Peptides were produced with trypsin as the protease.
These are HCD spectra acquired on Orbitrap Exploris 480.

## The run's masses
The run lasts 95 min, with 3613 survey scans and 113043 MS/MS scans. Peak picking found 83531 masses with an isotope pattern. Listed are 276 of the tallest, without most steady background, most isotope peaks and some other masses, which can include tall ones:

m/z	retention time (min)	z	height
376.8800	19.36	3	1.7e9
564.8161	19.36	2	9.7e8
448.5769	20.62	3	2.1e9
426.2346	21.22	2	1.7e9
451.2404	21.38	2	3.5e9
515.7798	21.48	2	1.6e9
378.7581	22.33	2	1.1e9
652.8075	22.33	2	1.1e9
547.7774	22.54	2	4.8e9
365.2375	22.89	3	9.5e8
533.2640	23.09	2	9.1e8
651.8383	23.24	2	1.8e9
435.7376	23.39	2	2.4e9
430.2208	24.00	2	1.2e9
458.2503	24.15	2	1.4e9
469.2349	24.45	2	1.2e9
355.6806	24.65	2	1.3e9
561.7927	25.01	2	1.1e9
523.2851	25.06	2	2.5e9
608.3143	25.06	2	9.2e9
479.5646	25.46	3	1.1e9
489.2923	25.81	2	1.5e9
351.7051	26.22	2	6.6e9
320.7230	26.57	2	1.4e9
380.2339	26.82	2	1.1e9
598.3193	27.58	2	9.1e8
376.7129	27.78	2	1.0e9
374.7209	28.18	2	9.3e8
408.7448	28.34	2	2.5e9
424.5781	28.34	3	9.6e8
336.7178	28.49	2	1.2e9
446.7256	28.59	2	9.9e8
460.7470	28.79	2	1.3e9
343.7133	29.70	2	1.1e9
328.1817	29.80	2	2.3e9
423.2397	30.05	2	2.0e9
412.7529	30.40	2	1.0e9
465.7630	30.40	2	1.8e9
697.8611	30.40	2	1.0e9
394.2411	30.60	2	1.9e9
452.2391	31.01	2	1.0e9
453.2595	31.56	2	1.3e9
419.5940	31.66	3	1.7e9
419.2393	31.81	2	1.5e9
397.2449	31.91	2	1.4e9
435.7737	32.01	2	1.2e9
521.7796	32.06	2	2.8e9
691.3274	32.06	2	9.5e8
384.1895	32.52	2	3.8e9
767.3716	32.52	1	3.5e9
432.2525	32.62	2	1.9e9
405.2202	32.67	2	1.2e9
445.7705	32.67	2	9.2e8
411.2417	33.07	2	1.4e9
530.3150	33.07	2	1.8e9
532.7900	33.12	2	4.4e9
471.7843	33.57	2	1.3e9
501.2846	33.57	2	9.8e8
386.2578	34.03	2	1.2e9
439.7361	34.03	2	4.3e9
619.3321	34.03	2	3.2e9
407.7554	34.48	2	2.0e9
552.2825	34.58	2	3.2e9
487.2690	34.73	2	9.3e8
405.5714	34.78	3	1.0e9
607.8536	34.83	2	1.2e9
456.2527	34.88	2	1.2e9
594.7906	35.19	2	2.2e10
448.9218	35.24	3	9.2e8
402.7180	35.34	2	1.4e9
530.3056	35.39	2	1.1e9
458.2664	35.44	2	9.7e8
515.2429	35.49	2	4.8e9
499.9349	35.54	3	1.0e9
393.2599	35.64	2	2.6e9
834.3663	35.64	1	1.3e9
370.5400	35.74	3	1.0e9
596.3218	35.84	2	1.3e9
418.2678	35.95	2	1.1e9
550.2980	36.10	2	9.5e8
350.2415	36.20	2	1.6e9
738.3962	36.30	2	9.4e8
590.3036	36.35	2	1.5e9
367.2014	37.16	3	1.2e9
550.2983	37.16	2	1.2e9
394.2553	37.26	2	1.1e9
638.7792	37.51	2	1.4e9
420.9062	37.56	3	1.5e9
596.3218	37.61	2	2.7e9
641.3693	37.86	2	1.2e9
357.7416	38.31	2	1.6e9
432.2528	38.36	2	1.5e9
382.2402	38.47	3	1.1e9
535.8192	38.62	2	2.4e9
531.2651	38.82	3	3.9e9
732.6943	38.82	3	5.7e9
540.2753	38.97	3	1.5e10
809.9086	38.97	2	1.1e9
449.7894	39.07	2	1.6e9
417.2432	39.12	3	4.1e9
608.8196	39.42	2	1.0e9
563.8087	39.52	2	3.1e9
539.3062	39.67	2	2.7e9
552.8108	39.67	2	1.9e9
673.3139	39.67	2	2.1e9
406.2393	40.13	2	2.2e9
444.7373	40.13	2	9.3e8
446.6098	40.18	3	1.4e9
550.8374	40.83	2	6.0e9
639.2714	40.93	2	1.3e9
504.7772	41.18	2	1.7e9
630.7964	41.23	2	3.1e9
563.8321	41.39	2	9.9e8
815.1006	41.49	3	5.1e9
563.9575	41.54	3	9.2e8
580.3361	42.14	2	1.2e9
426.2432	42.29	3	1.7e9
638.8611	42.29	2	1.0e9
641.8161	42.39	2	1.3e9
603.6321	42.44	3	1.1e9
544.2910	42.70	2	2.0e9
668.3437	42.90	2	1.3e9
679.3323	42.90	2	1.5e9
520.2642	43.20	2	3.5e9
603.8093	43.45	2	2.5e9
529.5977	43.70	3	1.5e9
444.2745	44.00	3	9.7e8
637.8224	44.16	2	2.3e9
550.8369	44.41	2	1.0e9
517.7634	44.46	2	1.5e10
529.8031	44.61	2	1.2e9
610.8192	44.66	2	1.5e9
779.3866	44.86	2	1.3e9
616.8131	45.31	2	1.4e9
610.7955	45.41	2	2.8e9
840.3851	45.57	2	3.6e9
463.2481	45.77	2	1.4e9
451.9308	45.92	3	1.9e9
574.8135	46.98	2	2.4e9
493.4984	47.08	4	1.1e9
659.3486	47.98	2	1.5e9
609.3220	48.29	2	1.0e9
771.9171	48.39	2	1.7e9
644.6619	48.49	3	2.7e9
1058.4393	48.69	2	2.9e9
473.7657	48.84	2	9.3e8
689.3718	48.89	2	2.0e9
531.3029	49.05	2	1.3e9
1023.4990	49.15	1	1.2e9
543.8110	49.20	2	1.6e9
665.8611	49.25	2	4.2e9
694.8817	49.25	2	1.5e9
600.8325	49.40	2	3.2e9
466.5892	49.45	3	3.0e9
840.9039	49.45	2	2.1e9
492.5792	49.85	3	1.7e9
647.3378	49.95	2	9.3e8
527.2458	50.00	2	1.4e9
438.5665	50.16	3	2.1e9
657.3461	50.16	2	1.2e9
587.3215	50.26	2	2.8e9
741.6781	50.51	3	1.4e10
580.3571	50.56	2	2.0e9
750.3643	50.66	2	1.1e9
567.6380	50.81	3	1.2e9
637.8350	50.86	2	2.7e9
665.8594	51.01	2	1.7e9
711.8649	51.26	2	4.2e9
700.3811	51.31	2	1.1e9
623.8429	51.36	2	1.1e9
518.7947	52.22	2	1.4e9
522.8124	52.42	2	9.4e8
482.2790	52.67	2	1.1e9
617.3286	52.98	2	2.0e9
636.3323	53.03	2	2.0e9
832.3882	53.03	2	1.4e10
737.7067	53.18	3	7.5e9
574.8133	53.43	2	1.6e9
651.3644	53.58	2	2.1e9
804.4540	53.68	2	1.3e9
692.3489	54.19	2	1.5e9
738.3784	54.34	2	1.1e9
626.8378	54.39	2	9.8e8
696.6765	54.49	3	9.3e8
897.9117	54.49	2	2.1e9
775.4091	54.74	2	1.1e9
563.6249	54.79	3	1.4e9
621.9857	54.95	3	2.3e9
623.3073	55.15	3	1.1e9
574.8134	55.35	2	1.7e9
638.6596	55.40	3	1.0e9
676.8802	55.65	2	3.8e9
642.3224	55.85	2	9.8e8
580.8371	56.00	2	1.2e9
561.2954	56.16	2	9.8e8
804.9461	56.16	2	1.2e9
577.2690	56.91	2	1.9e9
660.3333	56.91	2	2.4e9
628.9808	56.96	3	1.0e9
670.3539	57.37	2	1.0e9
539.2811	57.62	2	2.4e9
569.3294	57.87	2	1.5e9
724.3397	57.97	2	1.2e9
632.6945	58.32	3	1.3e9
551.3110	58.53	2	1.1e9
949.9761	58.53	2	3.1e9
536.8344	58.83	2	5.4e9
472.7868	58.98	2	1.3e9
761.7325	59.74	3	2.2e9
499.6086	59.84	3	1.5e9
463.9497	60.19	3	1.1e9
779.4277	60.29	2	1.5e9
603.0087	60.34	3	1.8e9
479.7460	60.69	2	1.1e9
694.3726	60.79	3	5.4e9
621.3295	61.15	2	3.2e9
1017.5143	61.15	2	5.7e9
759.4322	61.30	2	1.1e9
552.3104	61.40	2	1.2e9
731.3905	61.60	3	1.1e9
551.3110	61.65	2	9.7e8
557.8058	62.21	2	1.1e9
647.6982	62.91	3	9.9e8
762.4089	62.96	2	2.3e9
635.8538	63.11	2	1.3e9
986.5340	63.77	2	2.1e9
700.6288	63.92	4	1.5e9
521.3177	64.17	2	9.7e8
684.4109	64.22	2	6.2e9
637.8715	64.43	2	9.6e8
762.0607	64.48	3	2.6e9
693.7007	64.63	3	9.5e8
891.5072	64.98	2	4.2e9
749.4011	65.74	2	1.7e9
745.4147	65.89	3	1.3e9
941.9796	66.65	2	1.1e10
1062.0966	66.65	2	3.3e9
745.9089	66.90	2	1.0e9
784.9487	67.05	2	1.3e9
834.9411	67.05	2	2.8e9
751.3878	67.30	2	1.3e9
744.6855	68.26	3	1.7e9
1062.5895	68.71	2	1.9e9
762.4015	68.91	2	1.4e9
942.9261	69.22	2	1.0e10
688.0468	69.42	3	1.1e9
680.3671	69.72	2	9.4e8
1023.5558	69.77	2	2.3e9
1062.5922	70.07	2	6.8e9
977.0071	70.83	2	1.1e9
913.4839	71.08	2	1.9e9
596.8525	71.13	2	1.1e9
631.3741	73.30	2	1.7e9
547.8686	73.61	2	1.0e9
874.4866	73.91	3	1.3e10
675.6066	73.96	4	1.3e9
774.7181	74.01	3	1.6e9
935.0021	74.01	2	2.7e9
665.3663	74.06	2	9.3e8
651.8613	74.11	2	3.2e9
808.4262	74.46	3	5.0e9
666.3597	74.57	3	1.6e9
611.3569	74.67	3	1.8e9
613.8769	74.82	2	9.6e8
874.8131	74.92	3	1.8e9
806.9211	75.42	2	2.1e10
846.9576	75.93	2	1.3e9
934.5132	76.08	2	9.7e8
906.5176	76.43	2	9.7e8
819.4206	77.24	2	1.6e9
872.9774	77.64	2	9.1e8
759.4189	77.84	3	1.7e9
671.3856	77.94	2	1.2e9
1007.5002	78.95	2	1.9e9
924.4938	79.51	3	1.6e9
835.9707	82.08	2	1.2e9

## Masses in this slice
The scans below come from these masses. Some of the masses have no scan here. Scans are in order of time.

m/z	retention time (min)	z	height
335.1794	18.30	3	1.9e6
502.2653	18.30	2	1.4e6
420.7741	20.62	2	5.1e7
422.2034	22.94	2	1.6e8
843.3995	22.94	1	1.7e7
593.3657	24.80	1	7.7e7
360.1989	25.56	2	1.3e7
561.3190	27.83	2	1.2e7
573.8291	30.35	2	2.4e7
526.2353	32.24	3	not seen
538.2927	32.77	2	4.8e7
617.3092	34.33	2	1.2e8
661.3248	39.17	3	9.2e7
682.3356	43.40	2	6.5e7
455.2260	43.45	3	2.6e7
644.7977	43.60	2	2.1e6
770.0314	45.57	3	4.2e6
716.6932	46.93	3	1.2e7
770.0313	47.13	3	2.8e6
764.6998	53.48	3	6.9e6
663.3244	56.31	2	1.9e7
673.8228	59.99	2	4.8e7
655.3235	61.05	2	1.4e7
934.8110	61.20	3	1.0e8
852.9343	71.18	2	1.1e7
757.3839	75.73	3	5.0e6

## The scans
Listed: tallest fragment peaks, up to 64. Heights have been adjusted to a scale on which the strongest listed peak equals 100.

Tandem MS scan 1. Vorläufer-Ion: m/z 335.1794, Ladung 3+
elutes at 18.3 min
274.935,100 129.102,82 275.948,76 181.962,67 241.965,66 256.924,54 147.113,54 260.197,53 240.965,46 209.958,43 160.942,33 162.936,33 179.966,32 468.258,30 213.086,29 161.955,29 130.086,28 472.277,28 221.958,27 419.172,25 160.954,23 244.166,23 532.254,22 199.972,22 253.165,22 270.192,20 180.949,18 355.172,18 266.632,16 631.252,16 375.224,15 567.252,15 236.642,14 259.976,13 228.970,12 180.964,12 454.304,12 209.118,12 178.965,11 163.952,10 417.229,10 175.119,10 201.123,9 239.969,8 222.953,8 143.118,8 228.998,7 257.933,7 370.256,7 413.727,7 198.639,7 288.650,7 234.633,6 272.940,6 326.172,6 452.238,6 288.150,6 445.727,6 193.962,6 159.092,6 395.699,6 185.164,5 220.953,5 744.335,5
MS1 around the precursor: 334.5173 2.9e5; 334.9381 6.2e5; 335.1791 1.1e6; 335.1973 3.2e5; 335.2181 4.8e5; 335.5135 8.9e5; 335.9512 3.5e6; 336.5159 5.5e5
What each peak is:
  147.113 y1 +K
  260.197 y2 +I
  375.224 y3 +D
  472.277 y4 +P
  236.642 y4^2+
  445.727 y7^2+ +RM[Oxidation]D
  270.192 b2 +IR
  417.229 b3 +M[Oxidation]
  209.118 b3^2+
  532.254 b4 +D
  266.632 b4^2+
  744.335 b6 +PD
  129.102 y1-H2O
  130.086 y1-NH3
  413.727 y7-CH4SO^2+
  253.165 b2-NH3
  468.258 b4-CH4SO
  326.172 internal PDI
  419.172 internal RM[Oxidation]D
Leading candidate: IRM[Oxidation]DPDIK
Reliability: high, 99%

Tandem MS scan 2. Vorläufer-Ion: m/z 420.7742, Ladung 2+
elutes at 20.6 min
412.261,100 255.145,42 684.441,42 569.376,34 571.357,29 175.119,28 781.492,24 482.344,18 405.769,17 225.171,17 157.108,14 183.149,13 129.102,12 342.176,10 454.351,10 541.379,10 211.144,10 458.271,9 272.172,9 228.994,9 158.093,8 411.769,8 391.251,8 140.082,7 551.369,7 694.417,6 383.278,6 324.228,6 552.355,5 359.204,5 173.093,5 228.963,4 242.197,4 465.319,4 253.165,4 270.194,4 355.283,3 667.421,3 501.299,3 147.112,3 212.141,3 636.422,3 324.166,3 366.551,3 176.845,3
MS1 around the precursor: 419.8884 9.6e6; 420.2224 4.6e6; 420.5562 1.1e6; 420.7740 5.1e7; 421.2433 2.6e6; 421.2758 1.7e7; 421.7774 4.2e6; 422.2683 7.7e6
What each peak is: nothing assigned
Leading candidate: none found

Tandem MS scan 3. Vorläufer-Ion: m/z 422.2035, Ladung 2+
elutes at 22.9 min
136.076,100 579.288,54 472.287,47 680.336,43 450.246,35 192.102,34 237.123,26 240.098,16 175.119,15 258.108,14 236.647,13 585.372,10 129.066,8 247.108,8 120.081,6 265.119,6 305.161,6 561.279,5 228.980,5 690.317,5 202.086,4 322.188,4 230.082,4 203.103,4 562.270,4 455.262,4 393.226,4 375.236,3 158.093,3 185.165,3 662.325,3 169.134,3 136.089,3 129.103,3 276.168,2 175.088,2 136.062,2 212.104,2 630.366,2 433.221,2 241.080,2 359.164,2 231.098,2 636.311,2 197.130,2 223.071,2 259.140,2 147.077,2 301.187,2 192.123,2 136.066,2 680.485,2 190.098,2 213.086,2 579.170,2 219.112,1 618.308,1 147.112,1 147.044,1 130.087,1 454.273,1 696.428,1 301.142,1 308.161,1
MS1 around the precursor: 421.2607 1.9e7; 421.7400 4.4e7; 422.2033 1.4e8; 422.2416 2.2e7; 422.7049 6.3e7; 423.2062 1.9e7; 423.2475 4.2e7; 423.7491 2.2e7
What each peak is:
  175.119 y1 +R
  322.188 y2 +F
  393.226 y3 +A
  450.246 y4 +G
  579.288 y5 +E
  680.336 y6 +T
  265.119 b2 +YT
  158.093 y1-NH3
  305.161 y2-NH3
  433.221 y4-NH3
  561.279 y5-H2O
  662.325 y6-H2O
  247.108 b2-H2O
  237.123 a2
  129.066 internal GA
  203.103 internal TE-CO
  213.086 internal TE-H2O
  219.112 internal AF
  231.098 internal TE
  240.098 internal EGA-H2O
  258.108 internal EGA
  120.081 imm. F
  136.076 imm. Y
Leading candidate: YTEGAFR
Reliability: high, 99%

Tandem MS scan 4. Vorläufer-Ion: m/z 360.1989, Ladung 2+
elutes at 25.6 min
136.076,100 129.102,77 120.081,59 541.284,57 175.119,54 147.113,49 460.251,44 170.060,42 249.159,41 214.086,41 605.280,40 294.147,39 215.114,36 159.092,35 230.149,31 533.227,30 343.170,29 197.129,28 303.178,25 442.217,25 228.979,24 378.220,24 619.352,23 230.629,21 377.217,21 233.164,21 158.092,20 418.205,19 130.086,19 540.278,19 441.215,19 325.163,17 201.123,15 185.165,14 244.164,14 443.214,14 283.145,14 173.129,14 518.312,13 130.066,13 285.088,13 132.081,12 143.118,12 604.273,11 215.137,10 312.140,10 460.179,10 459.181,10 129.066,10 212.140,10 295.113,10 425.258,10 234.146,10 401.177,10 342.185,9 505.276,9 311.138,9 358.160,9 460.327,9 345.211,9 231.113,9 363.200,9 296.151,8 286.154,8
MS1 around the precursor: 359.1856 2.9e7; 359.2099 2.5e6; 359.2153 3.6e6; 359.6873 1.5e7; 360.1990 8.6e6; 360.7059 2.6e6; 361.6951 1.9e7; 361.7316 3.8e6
What each peak is: nothing assigned
Leading candidate: unassigned

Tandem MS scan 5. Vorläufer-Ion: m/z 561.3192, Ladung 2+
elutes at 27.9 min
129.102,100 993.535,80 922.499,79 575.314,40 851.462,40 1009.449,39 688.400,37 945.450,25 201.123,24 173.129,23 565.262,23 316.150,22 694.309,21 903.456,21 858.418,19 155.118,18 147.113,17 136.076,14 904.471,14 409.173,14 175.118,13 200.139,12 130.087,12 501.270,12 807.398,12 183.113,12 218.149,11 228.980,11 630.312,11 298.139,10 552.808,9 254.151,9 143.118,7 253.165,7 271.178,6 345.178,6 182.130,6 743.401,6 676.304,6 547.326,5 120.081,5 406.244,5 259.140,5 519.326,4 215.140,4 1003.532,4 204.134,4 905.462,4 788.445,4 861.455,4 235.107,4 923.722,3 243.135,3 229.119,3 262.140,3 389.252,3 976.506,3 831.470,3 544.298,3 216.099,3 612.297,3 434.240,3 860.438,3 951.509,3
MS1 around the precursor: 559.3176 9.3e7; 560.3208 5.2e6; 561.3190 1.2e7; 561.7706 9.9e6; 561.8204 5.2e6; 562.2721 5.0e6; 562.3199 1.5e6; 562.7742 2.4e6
What each peak is:
  175.118 y1 +R
  389.252 y3 +LT
  575.314 y5 +GE
  688.400 y6 +L
  851.462 y7 +Y
  922.499 y8 +A
  993.535 y9 +A
  200.139 b2 +KA
  271.178 b3 +A
  434.240 b4 +Y
  547.326 b5 +L
  259.140 y2-NH3
  501.270 y4-NH3
  976.506 y9-NH3
  182.130 b2-H2O
  183.113 b2-NH3
  253.165 b3-H2O
  254.151 b3-NH3
  406.244 a4
  519.326 a5
  552.808 precursor-NH3^2+
  215.140 internal LT
  235.107 internal AY
  243.135 internal EL
  136.076 imm. Y
Leading candidate: KAAYLGELTR
Reliability: high, 99%

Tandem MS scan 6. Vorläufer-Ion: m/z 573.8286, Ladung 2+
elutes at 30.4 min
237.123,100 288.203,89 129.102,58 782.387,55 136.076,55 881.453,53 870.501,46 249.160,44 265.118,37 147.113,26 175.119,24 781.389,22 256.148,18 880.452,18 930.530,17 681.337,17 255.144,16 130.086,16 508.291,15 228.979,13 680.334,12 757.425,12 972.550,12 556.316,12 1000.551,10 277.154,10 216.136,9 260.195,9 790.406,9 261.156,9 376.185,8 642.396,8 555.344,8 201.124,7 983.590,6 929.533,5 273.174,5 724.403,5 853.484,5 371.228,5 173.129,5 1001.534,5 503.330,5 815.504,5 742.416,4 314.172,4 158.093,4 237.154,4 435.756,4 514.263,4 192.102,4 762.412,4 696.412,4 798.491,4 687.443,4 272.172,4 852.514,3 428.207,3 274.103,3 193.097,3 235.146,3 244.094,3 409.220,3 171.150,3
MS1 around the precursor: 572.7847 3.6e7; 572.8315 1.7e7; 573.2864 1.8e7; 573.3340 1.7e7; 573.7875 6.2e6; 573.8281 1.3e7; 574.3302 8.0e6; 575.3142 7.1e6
What each peak is:
  147.113 y1 +K
  260.195 y2 +I
  642.396 y5 +REP
  757.425 y6 +D
  870.501 y7 +L
  435.756 y7^2+
  983.590 y8 +I
  277.154 b2 +YI
  790.406 b6
  1000.551 b8 +PI
  129.102 y1-H2O
  130.086 y1-NH3
  853.484 y7-NH3
  249.160 a2
  762.412 a6
  972.550 a8
  514.263 internal LDRE
  136.076 imm. Y
Leading candidate: YILDREPIK
Reliability: high, 99%
Probably co-isolated: TYVTGDVYAR/2 at m/z 572.79, with y1 175.119, b2 265.118, y3 409.220, y4 508.291, y6 680.334, y7 781.389, y8 880.452

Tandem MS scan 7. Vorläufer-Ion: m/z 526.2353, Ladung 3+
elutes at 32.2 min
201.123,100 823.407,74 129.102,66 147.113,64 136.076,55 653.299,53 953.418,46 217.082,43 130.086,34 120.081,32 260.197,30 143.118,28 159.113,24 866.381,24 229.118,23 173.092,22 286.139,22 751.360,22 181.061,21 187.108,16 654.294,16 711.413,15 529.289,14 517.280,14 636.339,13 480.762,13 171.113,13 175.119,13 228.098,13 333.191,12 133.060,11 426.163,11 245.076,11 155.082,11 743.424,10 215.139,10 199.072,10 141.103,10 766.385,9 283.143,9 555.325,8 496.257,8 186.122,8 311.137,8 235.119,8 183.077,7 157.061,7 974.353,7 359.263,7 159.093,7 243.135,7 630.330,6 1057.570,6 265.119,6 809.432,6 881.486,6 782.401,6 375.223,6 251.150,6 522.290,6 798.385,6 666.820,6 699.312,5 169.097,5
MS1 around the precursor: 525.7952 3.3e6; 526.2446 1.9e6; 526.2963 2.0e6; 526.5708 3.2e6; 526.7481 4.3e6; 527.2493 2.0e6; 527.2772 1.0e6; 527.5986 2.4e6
What each peak is:
  147.113 y1 +K
  260.197 y2 +I
  359.263 y3 +V
  480.762 y8^2+
  1057.570 y9 +P
  529.289 y9^2+
  666.820 y11^2+ +DC[Carbamidomethyl]
  245.076 b2 +DE
  129.102 y1-H2O
  130.086 y1-NH3
  217.082 a2
  699.312 internal PHDSYV
  136.076 imm. Y
Leading candidate: DEDC[Carbamidomethyl]PHDSYVVIK
Reliability: high, 99%

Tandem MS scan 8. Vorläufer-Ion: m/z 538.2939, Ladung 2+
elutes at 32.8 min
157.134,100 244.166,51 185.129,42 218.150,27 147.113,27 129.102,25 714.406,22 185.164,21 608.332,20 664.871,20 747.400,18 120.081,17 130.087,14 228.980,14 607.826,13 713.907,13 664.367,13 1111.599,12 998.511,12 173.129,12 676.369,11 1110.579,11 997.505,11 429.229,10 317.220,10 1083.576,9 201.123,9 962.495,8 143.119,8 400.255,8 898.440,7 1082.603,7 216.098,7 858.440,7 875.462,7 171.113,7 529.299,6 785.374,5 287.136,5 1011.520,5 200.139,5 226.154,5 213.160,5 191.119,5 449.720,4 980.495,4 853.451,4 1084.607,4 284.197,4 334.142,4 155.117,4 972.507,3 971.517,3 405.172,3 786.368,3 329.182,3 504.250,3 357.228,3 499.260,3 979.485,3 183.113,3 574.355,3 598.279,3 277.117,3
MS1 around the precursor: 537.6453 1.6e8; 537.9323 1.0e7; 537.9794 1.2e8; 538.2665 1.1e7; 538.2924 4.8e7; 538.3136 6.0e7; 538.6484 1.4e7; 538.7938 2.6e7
What each peak is:
  147.113 y1 +K
  244.166 y2 +P
  400.255 y4 +GV
  529.299 y5 +E
  676.369 y6 +F
  747.400 y7 +A
  875.462 y8 +Q
  962.495 y9 +S
  201.123 b2 +LS
  329.182 b3 +Q
  129.102 y1-H2O
  130.087 y1-NH3
  226.154 y2-H2O
  858.440 y8-NH3
  429.229 y8-H2O^2+
  183.113 b2-H2O
  173.129 a2
  287.136 internal SQA
  334.142 internal FEG
  120.081 imm. F
Leading candidate: LSQAFEGVPK
Reliability: high, 99%

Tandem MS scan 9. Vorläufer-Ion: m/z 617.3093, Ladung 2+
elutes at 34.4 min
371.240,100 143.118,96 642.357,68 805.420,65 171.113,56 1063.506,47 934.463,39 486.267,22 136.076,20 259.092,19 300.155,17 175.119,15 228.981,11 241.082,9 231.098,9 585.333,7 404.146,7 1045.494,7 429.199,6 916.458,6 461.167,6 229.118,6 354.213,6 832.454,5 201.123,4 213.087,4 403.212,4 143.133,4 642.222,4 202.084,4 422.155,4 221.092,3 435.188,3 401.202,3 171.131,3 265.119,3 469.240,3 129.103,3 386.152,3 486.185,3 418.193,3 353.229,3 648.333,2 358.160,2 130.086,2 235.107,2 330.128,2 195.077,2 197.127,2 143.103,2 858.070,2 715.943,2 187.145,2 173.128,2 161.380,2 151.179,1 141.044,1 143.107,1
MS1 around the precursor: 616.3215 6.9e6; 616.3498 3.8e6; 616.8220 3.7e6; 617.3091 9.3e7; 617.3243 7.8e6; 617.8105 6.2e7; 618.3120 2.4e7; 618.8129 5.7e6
What each peak is:
  175.119 y1 +R
  371.240 y3 +PV
  486.267 y4 +D
  585.333 y5 +V
  642.357 y6 +G
  805.420 y7 +Y
  403.212 y7^2+
  934.463 y8 +E
  1063.506 y9 +E
  171.113 b2 +AV
  300.155 b3 +E
  429.199 b4 +E
  353.229 y3-H2O
  354.213 y3-NH3
  469.240 y4-NH3
  916.458 y8-H2O
  1045.494 y9-H2O
  143.118 a2
  401.202 a4
  197.127 internal PV
  201.123 internal VE-CO
  213.087 internal DP
  221.092 internal YG
  229.118 internal VE
  231.098 internal EE-CO
  241.082 internal EE-H2O
  259.092 internal EE
  358.160 internal VEE
  404.146 internal EEY-H2O
  422.155 internal EEY
  435.188 internal YGVD
  136.076 imm. Y
Leading candidate: AVEEYGVDPVR
Reliability: high, 99%

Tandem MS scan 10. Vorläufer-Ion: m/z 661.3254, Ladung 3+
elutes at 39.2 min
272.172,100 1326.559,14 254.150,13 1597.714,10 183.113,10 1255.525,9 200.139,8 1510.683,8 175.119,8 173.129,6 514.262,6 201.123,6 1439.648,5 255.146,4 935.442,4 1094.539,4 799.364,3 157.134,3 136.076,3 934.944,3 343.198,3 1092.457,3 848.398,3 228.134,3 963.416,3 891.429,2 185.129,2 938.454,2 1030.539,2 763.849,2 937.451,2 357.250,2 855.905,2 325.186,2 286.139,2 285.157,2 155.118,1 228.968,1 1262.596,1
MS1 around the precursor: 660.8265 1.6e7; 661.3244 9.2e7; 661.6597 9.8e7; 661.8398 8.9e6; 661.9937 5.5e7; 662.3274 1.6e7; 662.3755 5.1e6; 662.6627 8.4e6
What each peak is:
  175.119 y1 +R
  272.172 y2 +P
  763.849 y12^2+
  1597.714 y13 +A
  799.364 y13^2+
  891.429 y15^2+ +AL
  934.944 y16^2+ +S
  201.123 b2 +IS
  1262.596 b11
  855.905 b15^2+
  255.146 y2-NH3
  183.113 b2-H2O
  254.150 b3-H2O
  173.129 a2
  157.134 internal AL-CO
  185.129 internal AL
  286.139 internal VAD
  343.198 internal SALA
  136.076 imm. Y
  935.442 y16^2+ iso1
Leading candidate: ISALAYEDRDQYVADPR
Reliability: fairly high, 90%

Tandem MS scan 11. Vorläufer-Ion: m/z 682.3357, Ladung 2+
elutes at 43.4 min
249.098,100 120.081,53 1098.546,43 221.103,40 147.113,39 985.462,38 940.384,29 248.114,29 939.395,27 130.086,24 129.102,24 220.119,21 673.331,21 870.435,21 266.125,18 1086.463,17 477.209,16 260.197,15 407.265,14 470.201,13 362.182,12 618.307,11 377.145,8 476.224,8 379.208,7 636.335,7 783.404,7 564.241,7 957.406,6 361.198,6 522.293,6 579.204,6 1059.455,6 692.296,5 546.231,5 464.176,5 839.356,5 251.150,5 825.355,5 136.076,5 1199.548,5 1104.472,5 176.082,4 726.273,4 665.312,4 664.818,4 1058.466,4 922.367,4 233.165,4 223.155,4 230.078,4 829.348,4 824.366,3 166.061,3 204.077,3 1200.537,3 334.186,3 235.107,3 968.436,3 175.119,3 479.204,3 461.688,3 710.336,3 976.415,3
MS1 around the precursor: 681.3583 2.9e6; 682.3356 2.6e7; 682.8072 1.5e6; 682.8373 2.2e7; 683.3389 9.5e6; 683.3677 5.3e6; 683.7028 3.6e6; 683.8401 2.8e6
What each peak is:
  147.113 y1 +K
  260.197 y2 +I
  407.265 y3 +F
  522.293 y4 +D
  636.335 y5 +N
  783.404 y6 +F
  870.435 y7 +S
  985.462 y8 +D
  1098.546 y9 +L
  618.307 y10^2+ +H
  266.125 b2 +QH
  379.208 b3 +L
  957.406 b8
  479.204 b8^2+
  1104.472 b9 +F
  129.102 y1-H2O
  130.086 y1-NH3
  968.436 y8-NH3
  248.114 b2-H2O
  249.098 b2-NH3
  361.198 b3-H2O
  362.182 b3-NH3
  476.224 b4-H2O
  477.209 b4-NH3
  564.241 b5-NH3
  824.366 b7-H2O
  825.355 b7-NH3
  939.395 b8-H2O
  940.384 b8-NH3
  470.201 b8-H2O^2+
  1086.463 b9-H2O
  1199.548 b10-H2O
  1200.537 b10-NH3
  673.331 precursor-H2O^2+
  223.155 internal HL-CO
  230.078 internal ND
  235.107 internal SF
  251.150 internal HL
  377.145 internal FND
  464.176 internal DSFN
  120.081 imm. F
Leading candidate: QHLDSFNDFIK
Reliability: high, 99%

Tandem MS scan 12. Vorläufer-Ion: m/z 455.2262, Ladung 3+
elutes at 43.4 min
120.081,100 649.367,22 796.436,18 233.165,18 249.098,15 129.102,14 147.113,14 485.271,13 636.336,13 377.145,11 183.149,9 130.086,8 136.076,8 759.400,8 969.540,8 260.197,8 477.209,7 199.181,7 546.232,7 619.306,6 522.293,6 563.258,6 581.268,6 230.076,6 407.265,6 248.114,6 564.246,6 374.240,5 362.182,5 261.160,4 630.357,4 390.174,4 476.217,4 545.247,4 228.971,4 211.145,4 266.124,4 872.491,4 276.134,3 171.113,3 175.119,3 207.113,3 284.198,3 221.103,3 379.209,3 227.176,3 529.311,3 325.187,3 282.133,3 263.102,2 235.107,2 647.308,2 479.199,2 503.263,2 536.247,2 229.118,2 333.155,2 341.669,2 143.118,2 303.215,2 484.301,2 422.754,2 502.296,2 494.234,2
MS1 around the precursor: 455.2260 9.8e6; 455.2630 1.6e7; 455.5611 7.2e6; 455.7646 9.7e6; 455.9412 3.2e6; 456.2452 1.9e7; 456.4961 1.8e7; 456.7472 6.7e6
Same neutral mass as scan 11, at another charge and at about the same time. Recurring here: scan 11's b2, b3, y1, y2, y3, y4 and y5.
What each peak is:
  147.113 y1 +K
  260.197 y2 +I
  407.265 y3 +F
  522.293 y4 +D
  636.336 y5 +N
  266.124 b2 +QH
  379.209 b3 +L
  494.234 b4 +D
  581.268 b5 +S
  129.102 y1-H2O
  130.086 y1-NH3
  619.306 y5-NH3
  248.114 b2-H2O
  249.098 b2-NH3
  362.182 b3-NH3
  477.209 b4-NH3
  563.258 b5-H2O
  564.246 b5-NH3
  282.133 b5-H2O^2+
  207.113 internal SF-CO
  229.118 internal LD
  230.076 internal ND
  233.165 internal FI-CO
  235.107 internal SF
  261.160 internal FI
  263.102 internal DF
  377.145 internal FND
  120.081 imm. F
Leading candidate: QHLDSFNDFIK
Reliability: high, 99%

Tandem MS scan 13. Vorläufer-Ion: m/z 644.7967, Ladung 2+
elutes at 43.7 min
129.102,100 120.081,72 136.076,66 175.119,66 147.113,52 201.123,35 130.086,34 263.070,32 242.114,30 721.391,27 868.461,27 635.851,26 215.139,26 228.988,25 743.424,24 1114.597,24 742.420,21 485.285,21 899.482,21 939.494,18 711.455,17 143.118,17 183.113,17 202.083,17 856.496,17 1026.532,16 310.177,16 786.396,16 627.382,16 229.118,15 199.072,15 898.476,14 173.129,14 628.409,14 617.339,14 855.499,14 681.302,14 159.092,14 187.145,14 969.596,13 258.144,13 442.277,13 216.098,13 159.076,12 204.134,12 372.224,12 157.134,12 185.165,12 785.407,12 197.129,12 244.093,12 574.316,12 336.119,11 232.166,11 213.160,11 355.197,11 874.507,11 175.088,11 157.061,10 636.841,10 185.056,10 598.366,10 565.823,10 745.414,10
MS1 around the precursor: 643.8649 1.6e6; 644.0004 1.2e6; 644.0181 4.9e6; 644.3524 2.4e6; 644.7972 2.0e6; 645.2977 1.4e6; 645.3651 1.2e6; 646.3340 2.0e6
What each peak is:
  147.113 y1 +K
  574.316 y5
  721.391 y6 +F
  868.461 y7 +F
  939.494 y8 +A
  1026.532 y9 +S
  263.070 b2 +M[Oxidation]D
  129.102 y1-H2O
  130.086 y1-NH3
  201.123 y2-NH3
  199.072 b2-CH4SO
  120.081 imm. F
Leading candidate: M[Oxidation]DSAFFNE[Methyl]VAK
Reliability: low, 50%

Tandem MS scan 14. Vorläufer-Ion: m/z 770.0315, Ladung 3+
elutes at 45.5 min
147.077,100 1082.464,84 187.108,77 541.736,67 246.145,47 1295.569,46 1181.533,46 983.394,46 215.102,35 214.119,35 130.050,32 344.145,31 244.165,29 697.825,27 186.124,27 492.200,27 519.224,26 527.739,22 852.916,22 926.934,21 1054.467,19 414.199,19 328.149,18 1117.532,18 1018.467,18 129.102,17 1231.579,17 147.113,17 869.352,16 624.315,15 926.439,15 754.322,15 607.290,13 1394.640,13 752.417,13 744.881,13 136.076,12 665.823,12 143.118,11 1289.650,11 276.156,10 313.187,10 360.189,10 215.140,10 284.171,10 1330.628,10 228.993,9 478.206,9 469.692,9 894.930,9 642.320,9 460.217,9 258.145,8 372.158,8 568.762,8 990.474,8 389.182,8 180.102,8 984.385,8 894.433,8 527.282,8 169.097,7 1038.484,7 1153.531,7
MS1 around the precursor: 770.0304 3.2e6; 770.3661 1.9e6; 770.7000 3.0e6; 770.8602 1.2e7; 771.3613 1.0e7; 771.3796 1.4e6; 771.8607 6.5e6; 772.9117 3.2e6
What each peak is:
  147.113 y1 +K
  276.156 y2 +E
  1289.650 y11
  744.881 y13^2+ +AQ
  852.916 y15^2+ +SE
  926.439 y16^2+ +M[Oxidation]
  215.102 b2 +DV
  344.145 b3 +E
  129.102 y1-H2O
  258.145 y2-H2O
  894.433 y16-CH4SO^2+
  1038.484 y18-H2O^2+
  187.108 a2
  894.930 y16-CH4SO^2+ iso1
  926.934 y16^2+ iso1
Leading candidate: DVEIM[Oxidation]SEAQGVNMDREIVEK
Reliability: fairly high, 90%

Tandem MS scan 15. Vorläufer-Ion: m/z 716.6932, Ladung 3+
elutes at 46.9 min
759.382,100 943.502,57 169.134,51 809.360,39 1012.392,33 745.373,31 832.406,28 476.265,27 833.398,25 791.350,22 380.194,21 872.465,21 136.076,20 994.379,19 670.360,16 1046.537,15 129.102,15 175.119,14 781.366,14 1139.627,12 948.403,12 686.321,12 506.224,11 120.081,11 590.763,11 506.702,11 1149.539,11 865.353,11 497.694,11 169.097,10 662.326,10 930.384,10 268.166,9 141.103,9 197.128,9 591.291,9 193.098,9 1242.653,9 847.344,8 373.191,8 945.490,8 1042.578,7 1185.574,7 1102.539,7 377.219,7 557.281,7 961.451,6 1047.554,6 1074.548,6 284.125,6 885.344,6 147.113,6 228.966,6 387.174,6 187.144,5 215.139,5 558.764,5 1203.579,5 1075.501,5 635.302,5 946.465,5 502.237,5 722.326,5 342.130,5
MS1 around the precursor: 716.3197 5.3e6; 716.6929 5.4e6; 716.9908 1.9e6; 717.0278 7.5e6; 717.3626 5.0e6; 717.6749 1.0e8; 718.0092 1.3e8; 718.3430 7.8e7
What each peak is:
  147.113 y1 +K
  745.373 y7
  373.191 y7^2+
  832.406 y8 +S
  945.490 y9 +L
  1046.537 y10 +T
  1242.653 y12 +PV
  670.360 y13^2+ +P
  635.302 b5
  722.326 b6 +S
  809.360 b7 +S
  502.237 b9^2+ +PP
  1102.539 b10 +V
  1203.579 b11 +T
  129.102 y1-H2O
  791.350 b7-H2O
  1185.574 b11-H2O
  781.366 a7
  1074.548 a10
  342.130 internal PED
  120.081 imm. F
Leading candidate: AREFMSSPPVTLSPEDSVAK
Reliability: high, 99%
Probably co-isolated: EGYKEEEM[Oxidation]PVALPADGMIR/3 at m/z 717.67, with y1 175.119, y4 476.265, y5 591.291, y6 662.326, y7 759.382, b7 865.353, y8 872.465, y9 943.502, b8 1012.392, y10 1042.578, y11 1139.627

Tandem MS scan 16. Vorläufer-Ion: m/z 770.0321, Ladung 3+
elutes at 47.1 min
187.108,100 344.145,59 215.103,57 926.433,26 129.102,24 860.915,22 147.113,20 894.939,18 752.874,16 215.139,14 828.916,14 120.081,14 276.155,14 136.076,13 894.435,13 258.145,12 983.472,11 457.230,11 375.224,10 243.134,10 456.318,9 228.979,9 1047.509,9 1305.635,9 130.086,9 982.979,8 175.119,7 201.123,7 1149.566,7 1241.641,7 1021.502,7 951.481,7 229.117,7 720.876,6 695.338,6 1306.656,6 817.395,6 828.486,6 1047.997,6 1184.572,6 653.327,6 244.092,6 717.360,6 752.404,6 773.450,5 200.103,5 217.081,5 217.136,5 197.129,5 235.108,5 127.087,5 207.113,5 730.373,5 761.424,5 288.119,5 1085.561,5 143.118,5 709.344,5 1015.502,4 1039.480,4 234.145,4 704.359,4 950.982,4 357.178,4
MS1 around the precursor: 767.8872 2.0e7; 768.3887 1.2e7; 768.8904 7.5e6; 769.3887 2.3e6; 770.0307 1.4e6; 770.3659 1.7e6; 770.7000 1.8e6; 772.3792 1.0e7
Same precursor as scan 14, but 2 min later. A modification may sit on another residue here, which would move the fragments between the two sites. Shared peaks include scan 14's b2, b3, y1, y2 and y16^2+.
What each peak is:
  147.113 y1 +K
  276.155 y2 +E
  375.224 y3 +V
  773.450 y6 +REI
  1149.566 y9 +NM[Oxidation]D
  1305.635 y11 +GV
  653.327 y11^2+
  717.360 y12^2+ +Q
  752.874 y13^2+ +A
  817.395 y14^2+ +E
  860.915 y15^2+ +S
  926.433 y16^2+ +M
  982.979 y17^2+ +I
  215.103 b2 +DV
  344.145 b3 +E
  457.230 b4 +I
  129.102 y1-H2O
  130.086 y1-NH3
  258.145 y2-H2O
  1085.561 y9-CH4SO
  1241.641 y11-CH4SO
  720.876 y13-CH4SO^2+
  828.916 y15-CH4SO^2+
  894.435 y16-CH4SO^2+
  950.982 y17-CH4SO^2+
  187.108 a2
  200.103 internal AQ
  201.123 internal VE-CO
  215.139 internal EI-CO
  217.081 internal SE
  229.117 internal VE
  243.134 internal EI
  288.119 internal SEA
  894.939 y16-CH4SO^2+ iso1
  951.481 y17-CH4SO^2+ iso1
  983.472 y17^2+ iso1
Leading candidate: DVEIMSEAQGVNM[Oxidation]DREIVEK
Reliability: high, 99%

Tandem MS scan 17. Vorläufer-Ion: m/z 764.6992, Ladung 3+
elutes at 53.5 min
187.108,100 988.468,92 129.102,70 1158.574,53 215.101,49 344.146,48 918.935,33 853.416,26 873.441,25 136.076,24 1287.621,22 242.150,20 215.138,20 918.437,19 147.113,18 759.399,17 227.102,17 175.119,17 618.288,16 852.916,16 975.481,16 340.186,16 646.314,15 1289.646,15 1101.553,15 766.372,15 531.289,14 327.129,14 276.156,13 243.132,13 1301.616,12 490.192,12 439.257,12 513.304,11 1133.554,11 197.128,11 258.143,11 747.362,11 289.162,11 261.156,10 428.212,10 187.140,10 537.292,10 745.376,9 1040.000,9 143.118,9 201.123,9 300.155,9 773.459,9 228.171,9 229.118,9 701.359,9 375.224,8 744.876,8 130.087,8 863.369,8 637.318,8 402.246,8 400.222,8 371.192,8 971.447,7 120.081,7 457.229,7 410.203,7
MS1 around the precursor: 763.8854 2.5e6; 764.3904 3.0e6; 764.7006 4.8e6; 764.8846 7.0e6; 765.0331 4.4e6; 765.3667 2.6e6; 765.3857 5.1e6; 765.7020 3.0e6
Relative to scan 14, this peptide measures about 16.00 Da lighter. Shared peaks include scan 14's b2, b3, y1, y2, y11, y13^2+ and y15^2+. Shifted by that mass, divided by the ion's charge: scan 14's y16^2+ to 918.437.
What each peak is:
  147.113 y1 +K
  276.156 y2 +E
  375.224 y3 +V
  773.459 y6 +REI
  1133.554 y9 +NMD
  1289.646 y11 +GV
  744.876 y13^2+ +AQ
  852.916 y15^2+ +SE
  918.437 y16^2+ +M
  215.101 b2 +DV
  344.146 b3 +E
  457.229 b4 +I
  129.102 y1-H2O
  130.087 y1-NH3
  258.143 y2-H2O
  187.108 a2
  745.376 y13^2+ iso1
  853.416 y15^2+ iso1
  918.935 y16^2+ iso1
Leading candidate: DVEIMSEAQGVNMDREIVEK
Reliability: high, 99%

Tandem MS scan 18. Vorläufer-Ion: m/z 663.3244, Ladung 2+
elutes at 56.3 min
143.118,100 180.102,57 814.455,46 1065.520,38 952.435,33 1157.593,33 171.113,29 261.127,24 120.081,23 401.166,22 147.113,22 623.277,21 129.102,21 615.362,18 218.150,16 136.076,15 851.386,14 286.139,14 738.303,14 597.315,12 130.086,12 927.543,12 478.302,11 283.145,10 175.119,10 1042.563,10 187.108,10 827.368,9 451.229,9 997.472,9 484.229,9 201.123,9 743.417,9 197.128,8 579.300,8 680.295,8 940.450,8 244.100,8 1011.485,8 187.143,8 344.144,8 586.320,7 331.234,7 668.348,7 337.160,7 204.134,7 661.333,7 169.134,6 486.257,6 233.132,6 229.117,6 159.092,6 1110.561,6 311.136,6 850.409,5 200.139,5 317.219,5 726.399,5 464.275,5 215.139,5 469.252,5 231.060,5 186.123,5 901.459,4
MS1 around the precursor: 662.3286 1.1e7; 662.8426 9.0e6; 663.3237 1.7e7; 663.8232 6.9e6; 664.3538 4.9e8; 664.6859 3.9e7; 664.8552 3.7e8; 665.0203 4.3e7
What each peak is:
  175.119 y1 +R
  451.229 y3 +FE
  623.277 y5 +GD
  738.303 y6 +D
  851.386 y7 +L
  952.435 y8 +T
  1065.520 y9 +I
  261.127 b2 +LM[Oxidation]
  197.128 b2-CH4SO
  233.132 a2
  286.139 internal LDG
  401.166 internal LDGD
  120.081 imm. F
Leading candidate: LM[Oxidation]ITLDGDFER
Reliability: high, 99%

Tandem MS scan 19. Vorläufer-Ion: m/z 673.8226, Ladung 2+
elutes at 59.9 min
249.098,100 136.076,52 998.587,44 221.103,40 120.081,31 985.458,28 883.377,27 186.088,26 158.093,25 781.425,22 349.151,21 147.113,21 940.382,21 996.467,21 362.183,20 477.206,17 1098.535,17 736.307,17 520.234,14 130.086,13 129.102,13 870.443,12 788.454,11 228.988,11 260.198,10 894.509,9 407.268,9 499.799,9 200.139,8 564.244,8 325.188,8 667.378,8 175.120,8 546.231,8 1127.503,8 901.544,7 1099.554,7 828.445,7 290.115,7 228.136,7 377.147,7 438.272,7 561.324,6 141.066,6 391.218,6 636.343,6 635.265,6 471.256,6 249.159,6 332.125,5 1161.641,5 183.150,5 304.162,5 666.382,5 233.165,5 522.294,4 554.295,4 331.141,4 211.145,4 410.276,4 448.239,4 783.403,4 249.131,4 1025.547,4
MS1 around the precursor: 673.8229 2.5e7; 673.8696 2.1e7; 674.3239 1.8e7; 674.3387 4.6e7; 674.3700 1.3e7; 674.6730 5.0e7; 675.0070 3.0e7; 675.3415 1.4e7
Against scan 12, this peptide measures about 17.03 Da lighter. Shared peaks include that scan's y1, y2, y3, y4 and y5. Moved by the same mass: scan 12's b2 to 249.098, b3 to 362.183, b4 to 477.206, b5 to 564.244.
What each peak is:
  147.113 y1 +K
  260.198 y2 +I
  407.268 y3 +F
  522.294 y4 +D
  636.343 y5 +N
  783.403 y6 +F
  870.443 y7 +S
  985.458 y8 +D
  1098.535 y9 +L
  249.098 b2 +[Gln->pyro-Glu]-QH
  362.183 b3 +L
  477.206 b4 +D
  564.244 b5 +S
  940.382 b8 +FND
  129.102 y1-H2O
  130.086 y1-NH3
  546.231 b5-H2O
  221.103 a2
  331.141 internal SFN-H2O
  349.151 internal SFN
  377.147 internal FND
  120.081 imm. F
Leading candidate: [Gln->pyro-Glu]-QHLDSFNDFIK
Reliability: high, 99%

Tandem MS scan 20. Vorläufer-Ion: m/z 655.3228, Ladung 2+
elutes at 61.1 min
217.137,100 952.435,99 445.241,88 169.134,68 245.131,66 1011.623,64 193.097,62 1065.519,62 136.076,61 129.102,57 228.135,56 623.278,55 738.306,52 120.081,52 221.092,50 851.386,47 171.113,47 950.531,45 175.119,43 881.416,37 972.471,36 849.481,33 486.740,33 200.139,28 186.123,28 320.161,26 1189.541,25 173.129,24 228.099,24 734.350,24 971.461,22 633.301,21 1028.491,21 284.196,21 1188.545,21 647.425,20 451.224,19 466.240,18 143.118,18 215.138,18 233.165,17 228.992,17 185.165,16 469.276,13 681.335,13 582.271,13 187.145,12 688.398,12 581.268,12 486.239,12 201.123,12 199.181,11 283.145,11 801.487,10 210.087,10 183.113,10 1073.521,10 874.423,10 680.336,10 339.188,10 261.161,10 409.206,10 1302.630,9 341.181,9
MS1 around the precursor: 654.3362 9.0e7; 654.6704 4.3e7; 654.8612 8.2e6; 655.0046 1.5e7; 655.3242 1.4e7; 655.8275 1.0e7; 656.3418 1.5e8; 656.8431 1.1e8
Against scan 18, the neutral mass is about 16.00 Da lighter. The peaks in common include scan 18's y1, y5, y6, y7, y8 and y9. Shifted by that mass: that scan's b2 to 245.131.
What each peak is:
  175.119 y1 +R
  623.278 y5
  738.306 y6 +D
  851.386 y7 +L
  952.435 y8 +T
  1065.519 y9 +I
  245.131 b2 +LM
  217.137 a2
  120.081 imm. F
Leading candidate: LMITLDGDFER
Reliability: fairly high, 90%
Probably co-isolated: GYVINLIDTPGHVDFSGR/3 at m/z 654.00, with b2 221.092, b3 320.161, y4 466.240, y5 581.268, y6 680.336

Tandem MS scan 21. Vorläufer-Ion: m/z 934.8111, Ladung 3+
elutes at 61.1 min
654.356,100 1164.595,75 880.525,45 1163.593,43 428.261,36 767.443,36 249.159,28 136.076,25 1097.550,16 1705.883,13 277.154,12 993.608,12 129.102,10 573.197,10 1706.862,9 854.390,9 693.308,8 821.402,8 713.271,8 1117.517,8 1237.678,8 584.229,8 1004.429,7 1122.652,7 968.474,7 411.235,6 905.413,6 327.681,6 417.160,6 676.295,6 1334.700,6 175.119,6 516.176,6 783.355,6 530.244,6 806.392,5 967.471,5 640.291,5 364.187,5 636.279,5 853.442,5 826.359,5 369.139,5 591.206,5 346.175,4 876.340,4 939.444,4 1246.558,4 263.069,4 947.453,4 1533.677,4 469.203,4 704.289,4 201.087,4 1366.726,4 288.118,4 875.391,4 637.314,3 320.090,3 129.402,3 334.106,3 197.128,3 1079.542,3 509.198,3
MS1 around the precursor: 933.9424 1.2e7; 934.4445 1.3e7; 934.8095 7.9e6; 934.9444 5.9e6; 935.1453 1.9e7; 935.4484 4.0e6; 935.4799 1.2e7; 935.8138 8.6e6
What each peak is:
  175.119 y1 +R
  428.261 y4 +PGV
  654.356 y6 +PE
  327.681 y6^2+
  767.443 y7 +L
  880.525 y8 +L
  993.608 y9 +I
  1122.652 y10 +E
  1237.678 y11 +D
  1366.726 y12 +E
  1705.883 y16
  853.442 y16^2+
  277.154 b2 +LY
  364.187 b3 +S
  693.308 b6 +AEE
  806.392 b7 +I
  1097.550 b9 +KY
  905.413 b16^2+
  411.235 y4-NH3
  346.175 b3-H2O
  1079.542 b9-H2O
  249.159 a2
  201.087 internal AE
  288.118 internal SAE
  417.160 internal SAEE
  469.203 internal PGGQE
  584.229 internal PGGQED
  136.076 imm. Y
Leading candidate: LYSAEEIKYPGGQEDEILLPEPGVR
Reliability: high, 99%

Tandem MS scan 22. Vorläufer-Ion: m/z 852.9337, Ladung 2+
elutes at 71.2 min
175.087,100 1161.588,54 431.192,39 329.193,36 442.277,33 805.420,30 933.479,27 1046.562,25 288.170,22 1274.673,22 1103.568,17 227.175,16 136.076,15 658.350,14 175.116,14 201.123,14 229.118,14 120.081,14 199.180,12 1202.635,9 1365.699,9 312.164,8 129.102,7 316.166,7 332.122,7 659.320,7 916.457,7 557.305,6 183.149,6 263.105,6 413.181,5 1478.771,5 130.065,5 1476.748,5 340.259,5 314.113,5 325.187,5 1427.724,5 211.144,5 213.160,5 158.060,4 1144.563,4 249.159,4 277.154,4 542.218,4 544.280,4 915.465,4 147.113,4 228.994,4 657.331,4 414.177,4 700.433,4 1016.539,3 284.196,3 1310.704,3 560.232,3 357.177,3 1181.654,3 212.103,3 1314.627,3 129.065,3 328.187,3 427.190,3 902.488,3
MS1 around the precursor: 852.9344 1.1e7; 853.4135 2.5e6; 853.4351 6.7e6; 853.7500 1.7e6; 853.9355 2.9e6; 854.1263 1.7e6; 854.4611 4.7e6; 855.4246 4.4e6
What each peak is:
  175.116 y1 +R
  329.193 y3 +PG
  442.277 y4 +L
  557.305 y5 +D
  658.350 y6 +T
  805.420 y7 +F
  933.479 y8 +Q
  1046.562 y9 +L
  1161.588 y10 +D
  1274.673 y11 +I
  1476.748 y12 +W[Oxidation]
  229.118 b2 +VE
  431.192 b3 +W[Oxidation]
  544.280 b4 +I
  312.164 y3-NH3
  915.465 y8-H2O
  916.457 y8-NH3
  1144.563 y10-NH3
  413.181 b3-H2O
  201.123 a2
  183.149 internal LP-CO
  211.144 internal LP
  288.170 internal W[Oxidation]I-CO
  314.113 internal EW[Oxidation]-H2O
  316.166 internal W[Oxidation]I
  332.122 internal EW[Oxidation]
  357.177 internal DLQ
  560.232 internal EW[Oxidation]ID
  120.081 imm. F
Leading candidate: VEW[Oxidation]IDLQFTDLPGR
Reliability: fairly high, 90%

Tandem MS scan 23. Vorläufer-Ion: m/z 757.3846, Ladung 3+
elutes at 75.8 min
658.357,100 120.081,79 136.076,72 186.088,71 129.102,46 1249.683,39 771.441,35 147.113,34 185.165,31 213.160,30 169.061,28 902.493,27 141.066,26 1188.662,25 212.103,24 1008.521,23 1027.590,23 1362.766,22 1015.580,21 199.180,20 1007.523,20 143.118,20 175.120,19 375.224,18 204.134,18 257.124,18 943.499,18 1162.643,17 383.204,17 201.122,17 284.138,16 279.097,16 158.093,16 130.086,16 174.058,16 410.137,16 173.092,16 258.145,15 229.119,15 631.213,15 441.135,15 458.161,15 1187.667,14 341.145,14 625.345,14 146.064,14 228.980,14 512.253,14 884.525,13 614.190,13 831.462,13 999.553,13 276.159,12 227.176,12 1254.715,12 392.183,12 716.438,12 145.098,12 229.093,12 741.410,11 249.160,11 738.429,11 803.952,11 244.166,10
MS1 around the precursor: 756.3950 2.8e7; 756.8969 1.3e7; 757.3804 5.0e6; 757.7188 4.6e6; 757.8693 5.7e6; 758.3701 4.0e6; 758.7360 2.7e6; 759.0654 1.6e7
What each peak is:
  147.113 y1 +K
  204.134 y2 +G
  716.438 y7
  831.462 y8 +D
  902.493 y9 +A
  1015.580 y10 +L
  1162.643 y11 +F
  1249.683 y12 +S
  625.345 y12^2+
  1362.766 y13 +L
  738.429 y14^2+ +L
  803.952 y15^2+ +M
  1007.523 y18^2+ +EDY
  186.088 b2 +AN
  257.124 b3 +A
  129.102 y1-H2O
  130.086 y1-NH3
  258.145 y3-NH3
  169.061 b2-NH3
  158.093 a2
  199.180 internal LL-CO
  201.122 internal LS
  227.176 internal LL
  279.097 internal DY
  410.137 internal DYM
  120.081 imm. F
  136.076 imm. Y
Leading candidate: ANAEDYMLLSFLADKLEAAGK
Reliability: high, 99%

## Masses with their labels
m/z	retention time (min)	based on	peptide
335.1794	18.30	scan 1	IRM[Oxidation]DPDIK
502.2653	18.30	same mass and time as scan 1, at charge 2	IRM[Oxidation]DPDIK
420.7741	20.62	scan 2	not assigned
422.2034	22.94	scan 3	YTEGAFR
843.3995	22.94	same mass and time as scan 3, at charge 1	YTEGAFR
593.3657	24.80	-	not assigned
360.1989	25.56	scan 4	not assigned
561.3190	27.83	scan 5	KAAYLGELTR
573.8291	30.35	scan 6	YILDREPIK
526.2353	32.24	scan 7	DEDC[Carbamidomethyl]PHDSYVVIK
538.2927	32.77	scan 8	LSQAFEGVPK
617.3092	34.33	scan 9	AVEEYGVDPVR
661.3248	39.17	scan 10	ISALAYEDRDQYVADPR
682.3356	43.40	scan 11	QHLDSFNDFIK
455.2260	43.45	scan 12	QHLDSFNDFIK
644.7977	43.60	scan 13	M[Oxidation]DSAFFNE[Methyl]VAK (only a guess)
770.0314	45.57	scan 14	DVEIM[Oxidation]SEAQGVNMDREIVEK
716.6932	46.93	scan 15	AREFMSSPPVTLSPEDSVAK
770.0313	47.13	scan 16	DVEIMSEAQGVNM[Oxidation]DREIVEK
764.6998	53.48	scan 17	DVEIMSEAQGVNMDREIVEK
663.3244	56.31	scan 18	LM[Oxidation]ITLDGDFER
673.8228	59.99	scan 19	[Gln->pyro-Glu]-QHLDSFNDFIK
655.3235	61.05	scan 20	LMITLDGDFER
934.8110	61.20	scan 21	LYSAEEIKYPGGQEDEILLPEPGVR
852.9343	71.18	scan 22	VEW[Oxidation]IDLQFTDLPGR
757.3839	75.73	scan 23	ANAEDYMLLSFLADKLEAAGK